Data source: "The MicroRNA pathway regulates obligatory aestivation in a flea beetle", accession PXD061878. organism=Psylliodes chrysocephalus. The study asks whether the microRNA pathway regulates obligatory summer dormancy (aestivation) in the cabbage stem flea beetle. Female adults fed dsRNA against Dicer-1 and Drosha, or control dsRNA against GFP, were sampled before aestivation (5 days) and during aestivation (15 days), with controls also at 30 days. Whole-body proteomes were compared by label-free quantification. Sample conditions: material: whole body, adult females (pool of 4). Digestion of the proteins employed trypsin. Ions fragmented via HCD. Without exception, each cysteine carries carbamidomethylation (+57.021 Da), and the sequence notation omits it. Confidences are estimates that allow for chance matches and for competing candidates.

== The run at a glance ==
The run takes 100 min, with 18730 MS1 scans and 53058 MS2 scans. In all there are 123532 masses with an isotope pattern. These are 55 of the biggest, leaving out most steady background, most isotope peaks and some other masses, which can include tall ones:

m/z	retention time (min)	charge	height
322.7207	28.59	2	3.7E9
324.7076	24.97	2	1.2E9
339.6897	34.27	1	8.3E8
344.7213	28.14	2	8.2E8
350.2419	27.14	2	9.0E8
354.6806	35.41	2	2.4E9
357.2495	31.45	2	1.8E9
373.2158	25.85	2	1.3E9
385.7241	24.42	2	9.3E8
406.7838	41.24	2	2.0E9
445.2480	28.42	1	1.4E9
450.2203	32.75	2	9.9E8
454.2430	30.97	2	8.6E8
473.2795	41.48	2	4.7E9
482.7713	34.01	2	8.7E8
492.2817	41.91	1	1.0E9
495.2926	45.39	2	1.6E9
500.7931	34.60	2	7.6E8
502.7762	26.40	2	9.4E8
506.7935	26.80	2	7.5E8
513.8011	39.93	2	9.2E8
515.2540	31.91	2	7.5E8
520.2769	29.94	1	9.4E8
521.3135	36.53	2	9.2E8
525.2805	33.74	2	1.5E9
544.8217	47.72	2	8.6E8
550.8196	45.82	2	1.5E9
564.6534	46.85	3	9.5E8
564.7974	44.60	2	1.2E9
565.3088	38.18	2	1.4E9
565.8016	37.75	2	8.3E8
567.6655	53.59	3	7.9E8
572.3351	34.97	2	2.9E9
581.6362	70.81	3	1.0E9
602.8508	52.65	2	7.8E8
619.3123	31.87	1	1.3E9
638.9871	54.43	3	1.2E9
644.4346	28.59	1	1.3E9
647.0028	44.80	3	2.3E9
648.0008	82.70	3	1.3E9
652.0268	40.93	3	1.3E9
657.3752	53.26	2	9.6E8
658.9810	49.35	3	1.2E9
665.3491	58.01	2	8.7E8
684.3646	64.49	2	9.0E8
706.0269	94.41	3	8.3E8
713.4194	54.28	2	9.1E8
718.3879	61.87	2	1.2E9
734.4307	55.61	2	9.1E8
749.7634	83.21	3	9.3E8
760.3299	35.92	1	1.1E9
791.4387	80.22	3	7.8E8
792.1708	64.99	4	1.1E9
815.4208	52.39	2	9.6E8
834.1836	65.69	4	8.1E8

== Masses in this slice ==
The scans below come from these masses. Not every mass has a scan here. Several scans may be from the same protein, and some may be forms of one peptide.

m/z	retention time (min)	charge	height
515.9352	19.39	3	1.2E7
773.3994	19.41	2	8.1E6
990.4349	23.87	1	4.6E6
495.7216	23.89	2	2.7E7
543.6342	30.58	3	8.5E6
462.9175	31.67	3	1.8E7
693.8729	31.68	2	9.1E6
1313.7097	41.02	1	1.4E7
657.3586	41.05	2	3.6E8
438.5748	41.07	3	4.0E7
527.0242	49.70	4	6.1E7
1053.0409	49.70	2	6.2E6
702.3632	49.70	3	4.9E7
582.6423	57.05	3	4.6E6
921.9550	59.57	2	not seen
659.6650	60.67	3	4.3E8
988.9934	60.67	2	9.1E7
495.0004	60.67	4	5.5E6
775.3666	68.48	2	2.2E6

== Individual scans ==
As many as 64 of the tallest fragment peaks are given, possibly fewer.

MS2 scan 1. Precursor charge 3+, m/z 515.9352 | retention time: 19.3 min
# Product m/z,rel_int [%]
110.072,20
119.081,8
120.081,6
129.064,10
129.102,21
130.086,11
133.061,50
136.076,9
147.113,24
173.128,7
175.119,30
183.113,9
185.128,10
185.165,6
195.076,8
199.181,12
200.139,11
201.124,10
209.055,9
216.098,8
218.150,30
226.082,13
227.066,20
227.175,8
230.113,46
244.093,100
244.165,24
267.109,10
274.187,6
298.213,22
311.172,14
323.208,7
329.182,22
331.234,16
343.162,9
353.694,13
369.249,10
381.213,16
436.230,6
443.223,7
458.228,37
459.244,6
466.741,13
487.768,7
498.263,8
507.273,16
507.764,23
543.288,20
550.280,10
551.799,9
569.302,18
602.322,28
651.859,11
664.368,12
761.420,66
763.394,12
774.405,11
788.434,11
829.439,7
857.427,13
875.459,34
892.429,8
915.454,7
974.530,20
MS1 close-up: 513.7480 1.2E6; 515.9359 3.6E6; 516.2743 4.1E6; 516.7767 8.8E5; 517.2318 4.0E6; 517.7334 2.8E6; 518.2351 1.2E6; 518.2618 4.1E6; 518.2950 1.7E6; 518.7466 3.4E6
Ion assignments: 147.113 y1 +K, 664.368 y5, 761.420 y6 +P, 381.213 y6^2+, 875.459 y7 +N, 974.530 y8 +V, 487.768 y8^2+, 551.799 y9^2+ +Q, 602.322 y10^2+ +T, 651.859 y11^2+ +V, 244.093 b2 +DQ, 343.162 b3 +V, 129.102 y1-H2O, 130.086 y1-NH3, 543.288 y9-NH3^2+, 226.082 b2-H2O, 227.066 b2-NH3, 216.098 a2, 311.172 int(VNP), 323.208 int(PPK), 329.182 int(QVT), 443.223 int(TQVN), 136.076 immonium Y
Putative peptide: DQVTQVNPPKYEK
Confidence: high, 99%
From: Myosin heavy chain, muscle (PSYICH_LOCUS1747, A0A9P0CBR1)

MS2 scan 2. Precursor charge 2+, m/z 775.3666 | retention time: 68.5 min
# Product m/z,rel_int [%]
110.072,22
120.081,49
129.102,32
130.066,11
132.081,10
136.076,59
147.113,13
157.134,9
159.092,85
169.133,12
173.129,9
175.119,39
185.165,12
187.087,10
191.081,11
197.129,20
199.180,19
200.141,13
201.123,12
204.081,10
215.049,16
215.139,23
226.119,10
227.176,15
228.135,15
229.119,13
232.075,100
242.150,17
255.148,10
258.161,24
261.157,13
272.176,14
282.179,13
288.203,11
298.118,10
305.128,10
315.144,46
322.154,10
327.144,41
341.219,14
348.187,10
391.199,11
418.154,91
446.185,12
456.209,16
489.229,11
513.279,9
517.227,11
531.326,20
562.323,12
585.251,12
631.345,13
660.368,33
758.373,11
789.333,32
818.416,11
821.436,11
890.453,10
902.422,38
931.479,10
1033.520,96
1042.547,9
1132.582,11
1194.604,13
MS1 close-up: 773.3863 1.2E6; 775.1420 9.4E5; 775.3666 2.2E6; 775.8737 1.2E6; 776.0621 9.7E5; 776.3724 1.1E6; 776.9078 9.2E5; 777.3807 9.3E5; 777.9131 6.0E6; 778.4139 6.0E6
Ion assignments: 821.436 y7, 1033.520 y9 +PD, 1132.582 y10 +V, 232.075 b2 +AC, 418.154 b3 +W, 517.227 b4 +V, 227.176 y2-H2O, 204.081 a2, 489.229 a4, 446.185 int(CWV), 456.209 int(PDDK), 585.251 int(PDDKE), 120.081 immonium F, 159.092 immonium W
Putative peptide: ACWVPDDKEGFLL
Confidence: low, 40%
From: Myosin heavy chain, muscle (PSYICH_LOCUS1747, A0A9P0CBR1), if the peptide is right

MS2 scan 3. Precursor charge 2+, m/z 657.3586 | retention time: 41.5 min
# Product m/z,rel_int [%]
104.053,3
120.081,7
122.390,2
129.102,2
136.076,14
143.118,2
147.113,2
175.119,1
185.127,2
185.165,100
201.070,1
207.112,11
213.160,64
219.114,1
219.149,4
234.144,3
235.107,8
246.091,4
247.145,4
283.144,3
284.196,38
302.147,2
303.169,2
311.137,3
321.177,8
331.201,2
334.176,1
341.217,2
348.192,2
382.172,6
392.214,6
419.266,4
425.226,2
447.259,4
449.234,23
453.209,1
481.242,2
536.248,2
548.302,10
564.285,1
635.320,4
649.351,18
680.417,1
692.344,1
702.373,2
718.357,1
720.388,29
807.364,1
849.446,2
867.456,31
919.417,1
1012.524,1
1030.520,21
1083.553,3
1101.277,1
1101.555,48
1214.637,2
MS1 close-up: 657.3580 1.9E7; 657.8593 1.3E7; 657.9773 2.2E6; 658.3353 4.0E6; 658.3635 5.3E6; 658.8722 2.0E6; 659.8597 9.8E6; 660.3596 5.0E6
Ion assignments: 147.113 y1 +K, 234.144 y2 +S, 321.177 y3 +S, 392.214 y4 +A, 449.234 y5 +G, 548.302 y6 +V, 649.351 y7 +T, 720.388 y8 +A, 867.456 y9 +F, 1030.520 y10 +Y, 1101.555 y11 +A, 1214.637 y12 +I, 213.160 b2 +VI, 284.196 b3 +A, 447.259 b4 +Y, 129.102 y1-H2O, 303.169 y3-H2O, 702.373 y8-H2O, 849.446 y9-H2O, 425.226 y9-H2O^2+, 1083.553 y11-H2O, 185.165 a2, 419.266 a4, 185.127 int(IA), 207.112 int(AY-CO), 219.114 int(FA), 235.107 int(AY), 283.144 int(YF-CO), 311.137 int(YF), 348.192 int(IAY), 120.081 immonium F, 136.076 immonium Y
Putative peptide: VIAYFATVGASSK
Confidence: high, 99%
From: Myosin heavy chain, muscle (PSYICH_LOCUS1747, A0A9P0CBR1)

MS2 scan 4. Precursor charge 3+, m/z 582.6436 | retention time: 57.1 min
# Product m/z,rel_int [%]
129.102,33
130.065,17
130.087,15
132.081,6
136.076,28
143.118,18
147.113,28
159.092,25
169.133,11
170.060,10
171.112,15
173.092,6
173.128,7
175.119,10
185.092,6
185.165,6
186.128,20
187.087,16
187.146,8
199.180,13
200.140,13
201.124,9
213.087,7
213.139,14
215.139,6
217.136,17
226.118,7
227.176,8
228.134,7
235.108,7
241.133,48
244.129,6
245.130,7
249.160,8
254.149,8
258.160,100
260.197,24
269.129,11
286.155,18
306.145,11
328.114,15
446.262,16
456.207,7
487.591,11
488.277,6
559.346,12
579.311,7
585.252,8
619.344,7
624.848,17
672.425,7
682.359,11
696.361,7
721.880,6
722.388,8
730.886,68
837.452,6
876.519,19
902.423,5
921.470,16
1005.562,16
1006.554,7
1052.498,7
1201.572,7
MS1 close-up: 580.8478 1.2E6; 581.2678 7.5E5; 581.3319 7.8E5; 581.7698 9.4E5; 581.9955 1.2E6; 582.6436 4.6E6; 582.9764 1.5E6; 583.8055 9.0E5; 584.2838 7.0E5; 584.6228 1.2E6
Ion assignments: 147.113 y1 +K, 260.197 y2 +I, 446.262 y4 +GE, 559.346 y5 +L, 672.425 y6 +L, 876.519 y8 +GF, 1005.562 y9 +E, 624.848 y11^2+ +DK, 682.359 y12^2+ +D, 730.886 y13^2+ +P, 487.591 y13^3+, 286.155 b2 +WV, 129.102 y1-H2O, 130.087 y1-NH3, 721.880 y13-H2O^2+, 258.160 a2, 143.118 int(LG-CO), 171.112 int(LG), 185.092 int(PD-CO), 199.180 int(LL-CO), 213.087 int(PD), 227.176 int(LL), 244.129 int(DK), 328.114 int(PDD), 456.207 int(PDDK), 585.252 int(PDDKE), 159.092 immonium W, 722.388 y13-H2O^2+ iso1
Putative peptide: WVPDDKEGFLLGEIK
Confidence: high, 99%
From: Myosin heavy chain, muscle (PSYICH_LOCUS1747, A0A9P0CBR1)

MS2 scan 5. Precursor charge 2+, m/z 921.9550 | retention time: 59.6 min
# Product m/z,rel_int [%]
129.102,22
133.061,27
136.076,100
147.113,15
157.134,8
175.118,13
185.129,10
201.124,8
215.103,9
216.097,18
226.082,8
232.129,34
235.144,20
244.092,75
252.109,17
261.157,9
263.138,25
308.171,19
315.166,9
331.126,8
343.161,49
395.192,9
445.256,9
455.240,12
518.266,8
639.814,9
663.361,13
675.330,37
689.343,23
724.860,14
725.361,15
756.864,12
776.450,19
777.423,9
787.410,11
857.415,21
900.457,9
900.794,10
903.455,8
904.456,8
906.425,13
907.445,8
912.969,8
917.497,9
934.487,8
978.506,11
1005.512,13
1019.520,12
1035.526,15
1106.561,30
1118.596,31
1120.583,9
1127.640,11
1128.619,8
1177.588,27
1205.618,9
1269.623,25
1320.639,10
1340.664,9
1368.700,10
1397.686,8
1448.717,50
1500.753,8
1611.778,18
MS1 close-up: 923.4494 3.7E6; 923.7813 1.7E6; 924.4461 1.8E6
Ion assignments: 133.061 y1 +N, 232.129 y2 +V, 395.192 y3 +Y, 1500.753 y14, 244.092 b2 +NE, 343.161 b3 +V, 787.410 b7, 1005.512 b9 +FA, 1118.596 b10 +I, 689.343 b13^2+ +SDG, 1448.717 b14 +A, 724.860 b14^2+, 1611.778 b15 +Y, 215.103 y2-NH3, 226.082 b2-H2O, 216.097 a2, 315.166 a3, 157.134 int(AI-CO), 185.129 int(AI), 201.124 int(IS), 235.144 int(YV-CO), 261.157 int(IF), 263.138 int(YV), 331.126 int(SDGA), 445.256 int(PPHI), 663.361 int(PPHIFA), 136.076 immonium Y, 725.361 b14^2+ iso1
Putative peptide: NEVPPHIFAISDGAYVN
Confidence: high, 99%
From: Myosin heavy chain, muscle (PSYICH_LOCUS1747, A0A9P0CBR1)

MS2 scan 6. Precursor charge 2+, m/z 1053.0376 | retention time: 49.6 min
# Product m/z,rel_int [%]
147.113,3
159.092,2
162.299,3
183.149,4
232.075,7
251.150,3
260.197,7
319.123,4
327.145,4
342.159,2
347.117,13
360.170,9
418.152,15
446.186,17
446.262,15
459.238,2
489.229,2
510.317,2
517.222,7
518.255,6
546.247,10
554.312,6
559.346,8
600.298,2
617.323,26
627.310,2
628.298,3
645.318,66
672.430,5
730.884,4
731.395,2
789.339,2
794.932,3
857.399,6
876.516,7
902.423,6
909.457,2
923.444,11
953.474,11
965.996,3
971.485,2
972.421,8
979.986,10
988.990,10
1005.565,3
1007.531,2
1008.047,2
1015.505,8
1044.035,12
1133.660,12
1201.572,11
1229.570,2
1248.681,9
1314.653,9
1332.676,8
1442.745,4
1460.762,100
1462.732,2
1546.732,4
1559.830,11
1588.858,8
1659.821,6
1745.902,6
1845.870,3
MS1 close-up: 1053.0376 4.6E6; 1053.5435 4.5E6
Relative to scan 4, the neutral mass is about 359.15 Da heavier. The peaks in common include that scan's y1, y2, y4, y5, y6, y8, y9 and y13^2+. Moved by the same mass: that scan's b2 to 645.318 (b5 here).
Ion assignments: 147.113 y1 +K, 260.197 y2 +I, 446.262 y4 +GE, 559.346 y5 +L, 672.430 y6 +L, 876.516 y8 +GF, 1005.565 y9 +E, 1133.660 y10 +K, 1248.681 y11 +D, 1460.762 y13 +PD, 730.884 y13^2+, 1559.830 y14 +V, 1745.902 y15 +W, 953.474 y16^2+ +C, 988.990 y17^2+ +A, 360.170 b3 +KAC, 546.247 b4 +W, 645.318 b5 +V, 857.399 b7 +PD, 972.421 b8 +D, 1229.570 b10 +KE, 1546.732 b13 +GFL, 1659.821 b14 +L, 1845.870 b16 +GE, 923.444 b16^2+, 979.986 b17^2+ +I, 1442.745 y13-H2O, 342.159 b3-H2O, 627.310 b5-H2O, 628.298 b5-NH3, 971.485 b17-NH3^2+, 518.255 a4, 617.323 a5, 1201.572 a10, 1044.035 parent-H2O^2+, 232.075 int(AC), 319.123 int(CW-CO), 347.117 int(CW), 418.152 int(ACW), 446.186 int(CWV), 517.222 int(ACWV), 159.092 immonium W
Putative peptide: KACWVPDDKEGFLLGEIK
Confidence: high, 99%
From: Myosin heavy chain, muscle (PSYICH_LOCUS1747, A0A9P0CBR1)

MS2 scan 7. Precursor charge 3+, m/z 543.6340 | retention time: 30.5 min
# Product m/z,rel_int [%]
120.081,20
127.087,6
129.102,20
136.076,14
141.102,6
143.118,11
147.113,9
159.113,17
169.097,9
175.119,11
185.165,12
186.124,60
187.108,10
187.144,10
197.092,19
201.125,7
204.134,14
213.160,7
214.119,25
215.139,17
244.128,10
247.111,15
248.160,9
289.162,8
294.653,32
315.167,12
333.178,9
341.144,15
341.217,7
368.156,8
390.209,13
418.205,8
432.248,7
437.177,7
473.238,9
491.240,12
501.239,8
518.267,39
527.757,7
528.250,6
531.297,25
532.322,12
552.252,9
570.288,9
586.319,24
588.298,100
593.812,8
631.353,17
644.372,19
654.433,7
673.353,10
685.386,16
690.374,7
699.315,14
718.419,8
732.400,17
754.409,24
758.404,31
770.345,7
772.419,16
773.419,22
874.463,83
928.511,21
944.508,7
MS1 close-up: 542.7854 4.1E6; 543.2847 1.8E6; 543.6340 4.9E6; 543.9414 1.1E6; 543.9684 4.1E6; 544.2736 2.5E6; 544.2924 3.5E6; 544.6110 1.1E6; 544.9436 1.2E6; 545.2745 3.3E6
Ion assignments: 147.113 y1 +K, 248.160 y2 +T, 491.240 y5 +GGE, 588.298 y6 +P, 294.653 y6^2+, 758.404 y8 +GL, 944.508 y10 +SV, 473.238 b5, 586.319 b6 +L, 685.386 b7 +V, 772.419 b8 +S, 928.511 b10 +VG, 129.102 y1-H2O, 570.288 y6-H2O, 754.409 b8-H2O, 244.128 int(SVG), 315.167 int(KGD[Methyl]), 341.144 int(PGGE)
Putative peptide: GTKGD[Methyl]LVSVGLPGGETK
Confidence: medium, 65%
Competing matches: GTK[Methyl]GDLVSVGLPGGETK, very low, 25%
From: Myosin heavy chain, muscle (PSYICH_LOCUS1747, A0A9P0CBR1)

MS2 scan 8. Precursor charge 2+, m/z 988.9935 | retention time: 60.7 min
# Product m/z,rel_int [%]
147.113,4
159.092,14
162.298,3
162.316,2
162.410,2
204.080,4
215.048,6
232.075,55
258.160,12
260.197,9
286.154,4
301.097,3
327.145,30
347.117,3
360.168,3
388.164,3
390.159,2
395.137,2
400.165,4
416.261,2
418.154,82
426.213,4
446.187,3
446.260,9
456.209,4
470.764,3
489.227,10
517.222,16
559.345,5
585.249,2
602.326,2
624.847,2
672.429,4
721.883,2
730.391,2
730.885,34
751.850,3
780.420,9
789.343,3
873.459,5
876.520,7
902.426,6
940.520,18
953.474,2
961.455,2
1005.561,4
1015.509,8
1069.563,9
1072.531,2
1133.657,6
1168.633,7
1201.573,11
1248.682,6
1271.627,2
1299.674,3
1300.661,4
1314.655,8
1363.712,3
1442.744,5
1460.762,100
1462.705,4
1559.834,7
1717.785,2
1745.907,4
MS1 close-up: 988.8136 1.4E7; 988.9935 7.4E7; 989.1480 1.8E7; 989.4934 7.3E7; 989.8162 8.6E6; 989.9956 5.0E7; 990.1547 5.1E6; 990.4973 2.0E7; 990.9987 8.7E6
Against scan 6, the neutral mass is about 128.09 Da lighter. Recurring here: that scan's y9, y10, y11, y13, y13^2+, y14, y15 and y16^2+. Shifted by that mass: that scan's b3 to 232.075 (b2 here), b4 to 418.154 (b3 here), b5 to 517.222 (b4 here), b16 to 1717.785 (b15 here).
Ion assignments: 147.113 y1 +K, 260.197 y2 +I, 446.260 y4 +GE, 559.345 y5 +L, 672.429 y6 +L, 876.520 y8 +GF, 1005.561 y9 +E, 1133.657 y10 +K, 1248.682 y11 +D, 624.847 y11^2+, 1363.712 y12 +D, 1460.762 y13 +P, 730.885 y13^2+, 1559.834 y14 +V, 780.420 y14^2+, 1745.907 y15 +W, 873.459 y15^2+, 953.474 y16^2+ +C, 232.075 b2 +AC, 418.154 b3 +W, 517.222 b4 +V, 1717.785 b15, 1442.744 y13-H2O, 721.883 y13-H2O^2+, 204.080 a2, 390.159 a3, 489.227 a4, 258.160 int(WV-CO), 286.154 int(WV), 347.117 int(CW), 446.187 int(CWV), 456.209 int(PDDK), 585.249 int(PDDKE), 159.092 immonium W
Putative peptide: ACWVPDDKEGFLLGEIK
Confidence: high, 99%
From: Myosin heavy chain, muscle (PSYICH_LOCUS1747, A0A9P0CBR1)

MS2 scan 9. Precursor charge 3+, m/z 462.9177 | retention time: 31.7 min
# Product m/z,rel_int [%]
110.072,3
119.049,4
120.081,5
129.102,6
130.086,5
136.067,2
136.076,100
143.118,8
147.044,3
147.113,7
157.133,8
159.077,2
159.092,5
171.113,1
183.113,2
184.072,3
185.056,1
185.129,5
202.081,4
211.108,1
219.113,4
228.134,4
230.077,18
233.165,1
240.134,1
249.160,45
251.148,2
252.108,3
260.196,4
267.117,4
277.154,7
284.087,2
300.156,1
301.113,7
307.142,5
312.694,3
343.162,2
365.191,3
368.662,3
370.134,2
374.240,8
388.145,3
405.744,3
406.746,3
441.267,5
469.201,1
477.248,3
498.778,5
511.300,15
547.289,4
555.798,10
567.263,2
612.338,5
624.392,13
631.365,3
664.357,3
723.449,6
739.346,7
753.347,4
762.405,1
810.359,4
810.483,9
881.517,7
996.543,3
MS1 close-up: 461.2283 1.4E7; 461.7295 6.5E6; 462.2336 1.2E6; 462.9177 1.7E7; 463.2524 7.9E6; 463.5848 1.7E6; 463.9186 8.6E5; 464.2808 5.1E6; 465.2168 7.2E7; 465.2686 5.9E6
Ion assignments: 147.113 y1 +K, 260.196 y2 +L, 374.240 y3 +N, 511.300 y4 +H, 312.694 y5^2+ +L, 723.449 y6 +V, 810.483 y7 +S, 405.744 y7^2+, 881.517 y8 +A, 441.267 y8^2+, 996.543 y9 +D, 498.778 y9^2+, 555.798 y10^2+ +N, 612.338 y11^2+ +L, 277.154 b2 +YL, 129.102 y1-H2O, 130.086 y1-NH3, 547.289 y10-NH3^2+, 249.160 a2, 159.077 int(AS), 202.081 int(ND-CO), 228.134 int(LN), 230.077 int(ND), 251.148 int(LH), 252.108 int(HN), 301.113 int(NDA), 343.162 int(LND), 365.191 int(LHN), 388.145 int(NDAS), 110.072 immonium H, 136.076 immonium Y
Putative peptide: YLNDASVLHNLK
Confidence: high, 99%
From: Myosin heavy chain, muscle (PSYICH_LOCUS1747, A0A9P0CBR1)

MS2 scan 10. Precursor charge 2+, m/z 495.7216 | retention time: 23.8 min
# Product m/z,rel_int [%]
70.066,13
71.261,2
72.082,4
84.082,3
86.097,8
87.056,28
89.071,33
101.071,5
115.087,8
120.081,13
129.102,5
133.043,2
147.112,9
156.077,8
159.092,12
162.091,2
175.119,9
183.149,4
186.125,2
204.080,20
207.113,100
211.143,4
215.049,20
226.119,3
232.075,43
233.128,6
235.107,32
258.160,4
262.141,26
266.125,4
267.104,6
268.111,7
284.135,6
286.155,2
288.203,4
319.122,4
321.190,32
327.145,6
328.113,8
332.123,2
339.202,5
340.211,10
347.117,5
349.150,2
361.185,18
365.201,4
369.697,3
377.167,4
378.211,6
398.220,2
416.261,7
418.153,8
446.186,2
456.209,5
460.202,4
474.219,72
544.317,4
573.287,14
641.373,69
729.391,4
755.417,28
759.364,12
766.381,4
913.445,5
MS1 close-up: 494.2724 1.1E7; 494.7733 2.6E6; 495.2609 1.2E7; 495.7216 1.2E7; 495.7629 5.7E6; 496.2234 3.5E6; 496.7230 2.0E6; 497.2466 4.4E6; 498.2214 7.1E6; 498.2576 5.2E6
Compared with scan 8, this peptide measures about 986.54 Da lighter. The peaks in common include scan 8's b2, b3 and y1. Moved by the same mass: that scan's y11 to 262.141 (y2 here), y12 to 377.167 (y3 here), y13 to 474.219 (y4 here), y14 to 573.287 (y5 here), y15 to 759.364 (y6 here).
Ion assignments: 147.112 y1 +K, 262.141 y2 +D, 377.167 y3 +D, 474.219 y4 +P, 573.287 y5 +V, 759.364 y6 +W, 460.202 y7^2+ +C, 232.075 b2 +AC, 418.153 b3 +W, 129.102 y1-H2O, 456.209 y4-H2O, 204.080 a2, 328.113 int(PDD), 446.186 int(CWV), 70.066 immonium P, 72.082 immonium V, 84.082 immonium K-NH3, 133.043 immonium C(cam), 159.092 immonium W
Putative peptide: ACWVPDDK
Confidence: high, 99%
From: Myosin heavy chain, muscle (PSYICH_LOCUS1747, A0A9P0CBR1)
Looks chimeric with: SFNPQQLR, 2+, precursor 495.26. Ions: 175.119 y1, 235.107 b2, 288.203 y2, 349.150 b3, 416.261 y3, 544.317 y4, 641.373 y5, 755.417 y6

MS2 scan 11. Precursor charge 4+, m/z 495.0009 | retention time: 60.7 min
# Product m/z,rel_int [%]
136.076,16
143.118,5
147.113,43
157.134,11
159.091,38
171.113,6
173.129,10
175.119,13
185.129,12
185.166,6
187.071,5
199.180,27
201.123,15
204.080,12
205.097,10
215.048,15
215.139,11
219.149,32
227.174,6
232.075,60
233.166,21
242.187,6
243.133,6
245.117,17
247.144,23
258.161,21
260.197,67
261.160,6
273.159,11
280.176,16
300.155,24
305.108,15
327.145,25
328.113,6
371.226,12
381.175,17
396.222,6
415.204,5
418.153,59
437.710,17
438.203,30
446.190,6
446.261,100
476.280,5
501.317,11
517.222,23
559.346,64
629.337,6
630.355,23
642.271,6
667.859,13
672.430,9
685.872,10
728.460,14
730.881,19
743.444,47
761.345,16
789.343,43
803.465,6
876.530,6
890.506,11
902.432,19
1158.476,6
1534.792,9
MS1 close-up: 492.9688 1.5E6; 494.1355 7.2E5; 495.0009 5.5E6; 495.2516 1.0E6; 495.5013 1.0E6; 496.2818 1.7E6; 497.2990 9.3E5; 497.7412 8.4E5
The same neutral mass as scan 8, at another charge and at about the same time. Recurring here: scan 8's b3, b4, y1, y2, y4, y5, y6 and y13^2+.
Ion assignments: 147.113 y1 +K, 260.197 y2 +I, 446.261 y4 +GE, 559.346 y5 +L, 280.176 y5^2+, 672.430 y6 +L, 730.881 y13^2+, 232.075 b2 +AC, 418.153 b3 +W, 517.222 b4 +V, 1158.476 b10, 242.187 y2-H2O, 371.226 y3-H2O, 204.080 a2, 143.118 int(LG-CO), 171.113 int(LG), 187.071 int(EG), 199.180 int(LL-CO), 205.097 int(GF), 215.139 int(EI-CO), 227.174 int(LL), 233.166 int(FL-CO), 243.133 int(EI), 261.160 int(FL), 300.155 int(LGE), 328.113 int(PDD), 642.271 int(PDDKEG), 159.091 immonium W
Putative peptide: ACWVPDDKEGFLLGEIK
Confidence: high, 99%
From: Myosin heavy chain, muscle (PSYICH_LOCUS1747, A0A9P0CBR1)

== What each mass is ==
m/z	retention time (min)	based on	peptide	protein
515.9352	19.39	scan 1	DQVTQVNPPKYEK	Myosin heavy chain, muscle (A0A9P0CBR1)
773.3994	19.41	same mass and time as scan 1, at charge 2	DQVTQVNPPKYEK	Myosin heavy chain, muscle (A0A9P0CBR1)
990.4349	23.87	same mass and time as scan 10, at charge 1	ACWVPDDK	Myosin heavy chain, muscle (A0A9P0CBR1)
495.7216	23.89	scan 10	ACWVPDDK	Myosin heavy chain, muscle (A0A9P0CBR1)
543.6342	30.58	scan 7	GTKGD[Methyl]LVSVGLPGGETK (site uncertain)	Myosin heavy chain, muscle (A0A9P0CBR1)
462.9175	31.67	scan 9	YLNDASVLHNLK	Myosin heavy chain, muscle (A0A9P0CBR1)
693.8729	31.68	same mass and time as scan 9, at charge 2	YLNDASVLHNLK	Myosin heavy chain, muscle (A0A9P0CBR1)
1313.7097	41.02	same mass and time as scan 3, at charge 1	VIAYFATVGASSK	Myosin heavy chain, muscle (A0A9P0CBR1)
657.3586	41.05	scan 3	VIAYFATVGASSK	Myosin heavy chain, muscle (A0A9P0CBR1)
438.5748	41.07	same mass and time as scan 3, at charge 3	VIAYFATVGASSK	Myosin heavy chain, muscle (A0A9P0CBR1)
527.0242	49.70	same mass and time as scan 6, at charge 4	KACWVPDDKEGFLLGEIK	Myosin heavy chain, muscle (A0A9P0CBR1)
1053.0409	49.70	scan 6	KACWVPDDKEGFLLGEIK	Myosin heavy chain, muscle (A0A9P0CBR1)
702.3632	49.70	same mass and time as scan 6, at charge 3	KACWVPDDKEGFLLGEIK	Myosin heavy chain, muscle (A0A9P0CBR1)
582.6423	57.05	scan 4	WVPDDKEGFLLGEIK	Myosin heavy chain, muscle (A0A9P0CBR1)
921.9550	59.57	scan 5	NEVPPHIFAISDGAYVN	Myosin heavy chain, muscle (A0A9P0CBR1)
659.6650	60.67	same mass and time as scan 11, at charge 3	ACWVPDDKEGFLLGEIK	Myosin heavy chain, muscle (A0A9P0CBR1)
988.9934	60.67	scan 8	ACWVPDDKEGFLLGEIK	Myosin heavy chain, muscle (A0A9P0CBR1)
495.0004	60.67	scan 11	ACWVPDDKEGFLLGEIK	Myosin heavy chain, muscle (A0A9P0CBR1)
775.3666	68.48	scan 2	ACWVPDDKEGFLL (only a guess)	Myosin heavy chain, muscle (A0A9P0CBR1), if the peptide is right

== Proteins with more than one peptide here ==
- Scans 1, 3, 4, 5, 6, 7, 8, 9, 10 and 11: 9 peptides of Myosin heavy chain, muscle (PSYICH_LOCUS1747, A0A9P0CBR1). These scans cover residues 37-71, 76-88, 97-108, 150-166 and 193-205 of its 1962 residues. Scan 2 may belong here too.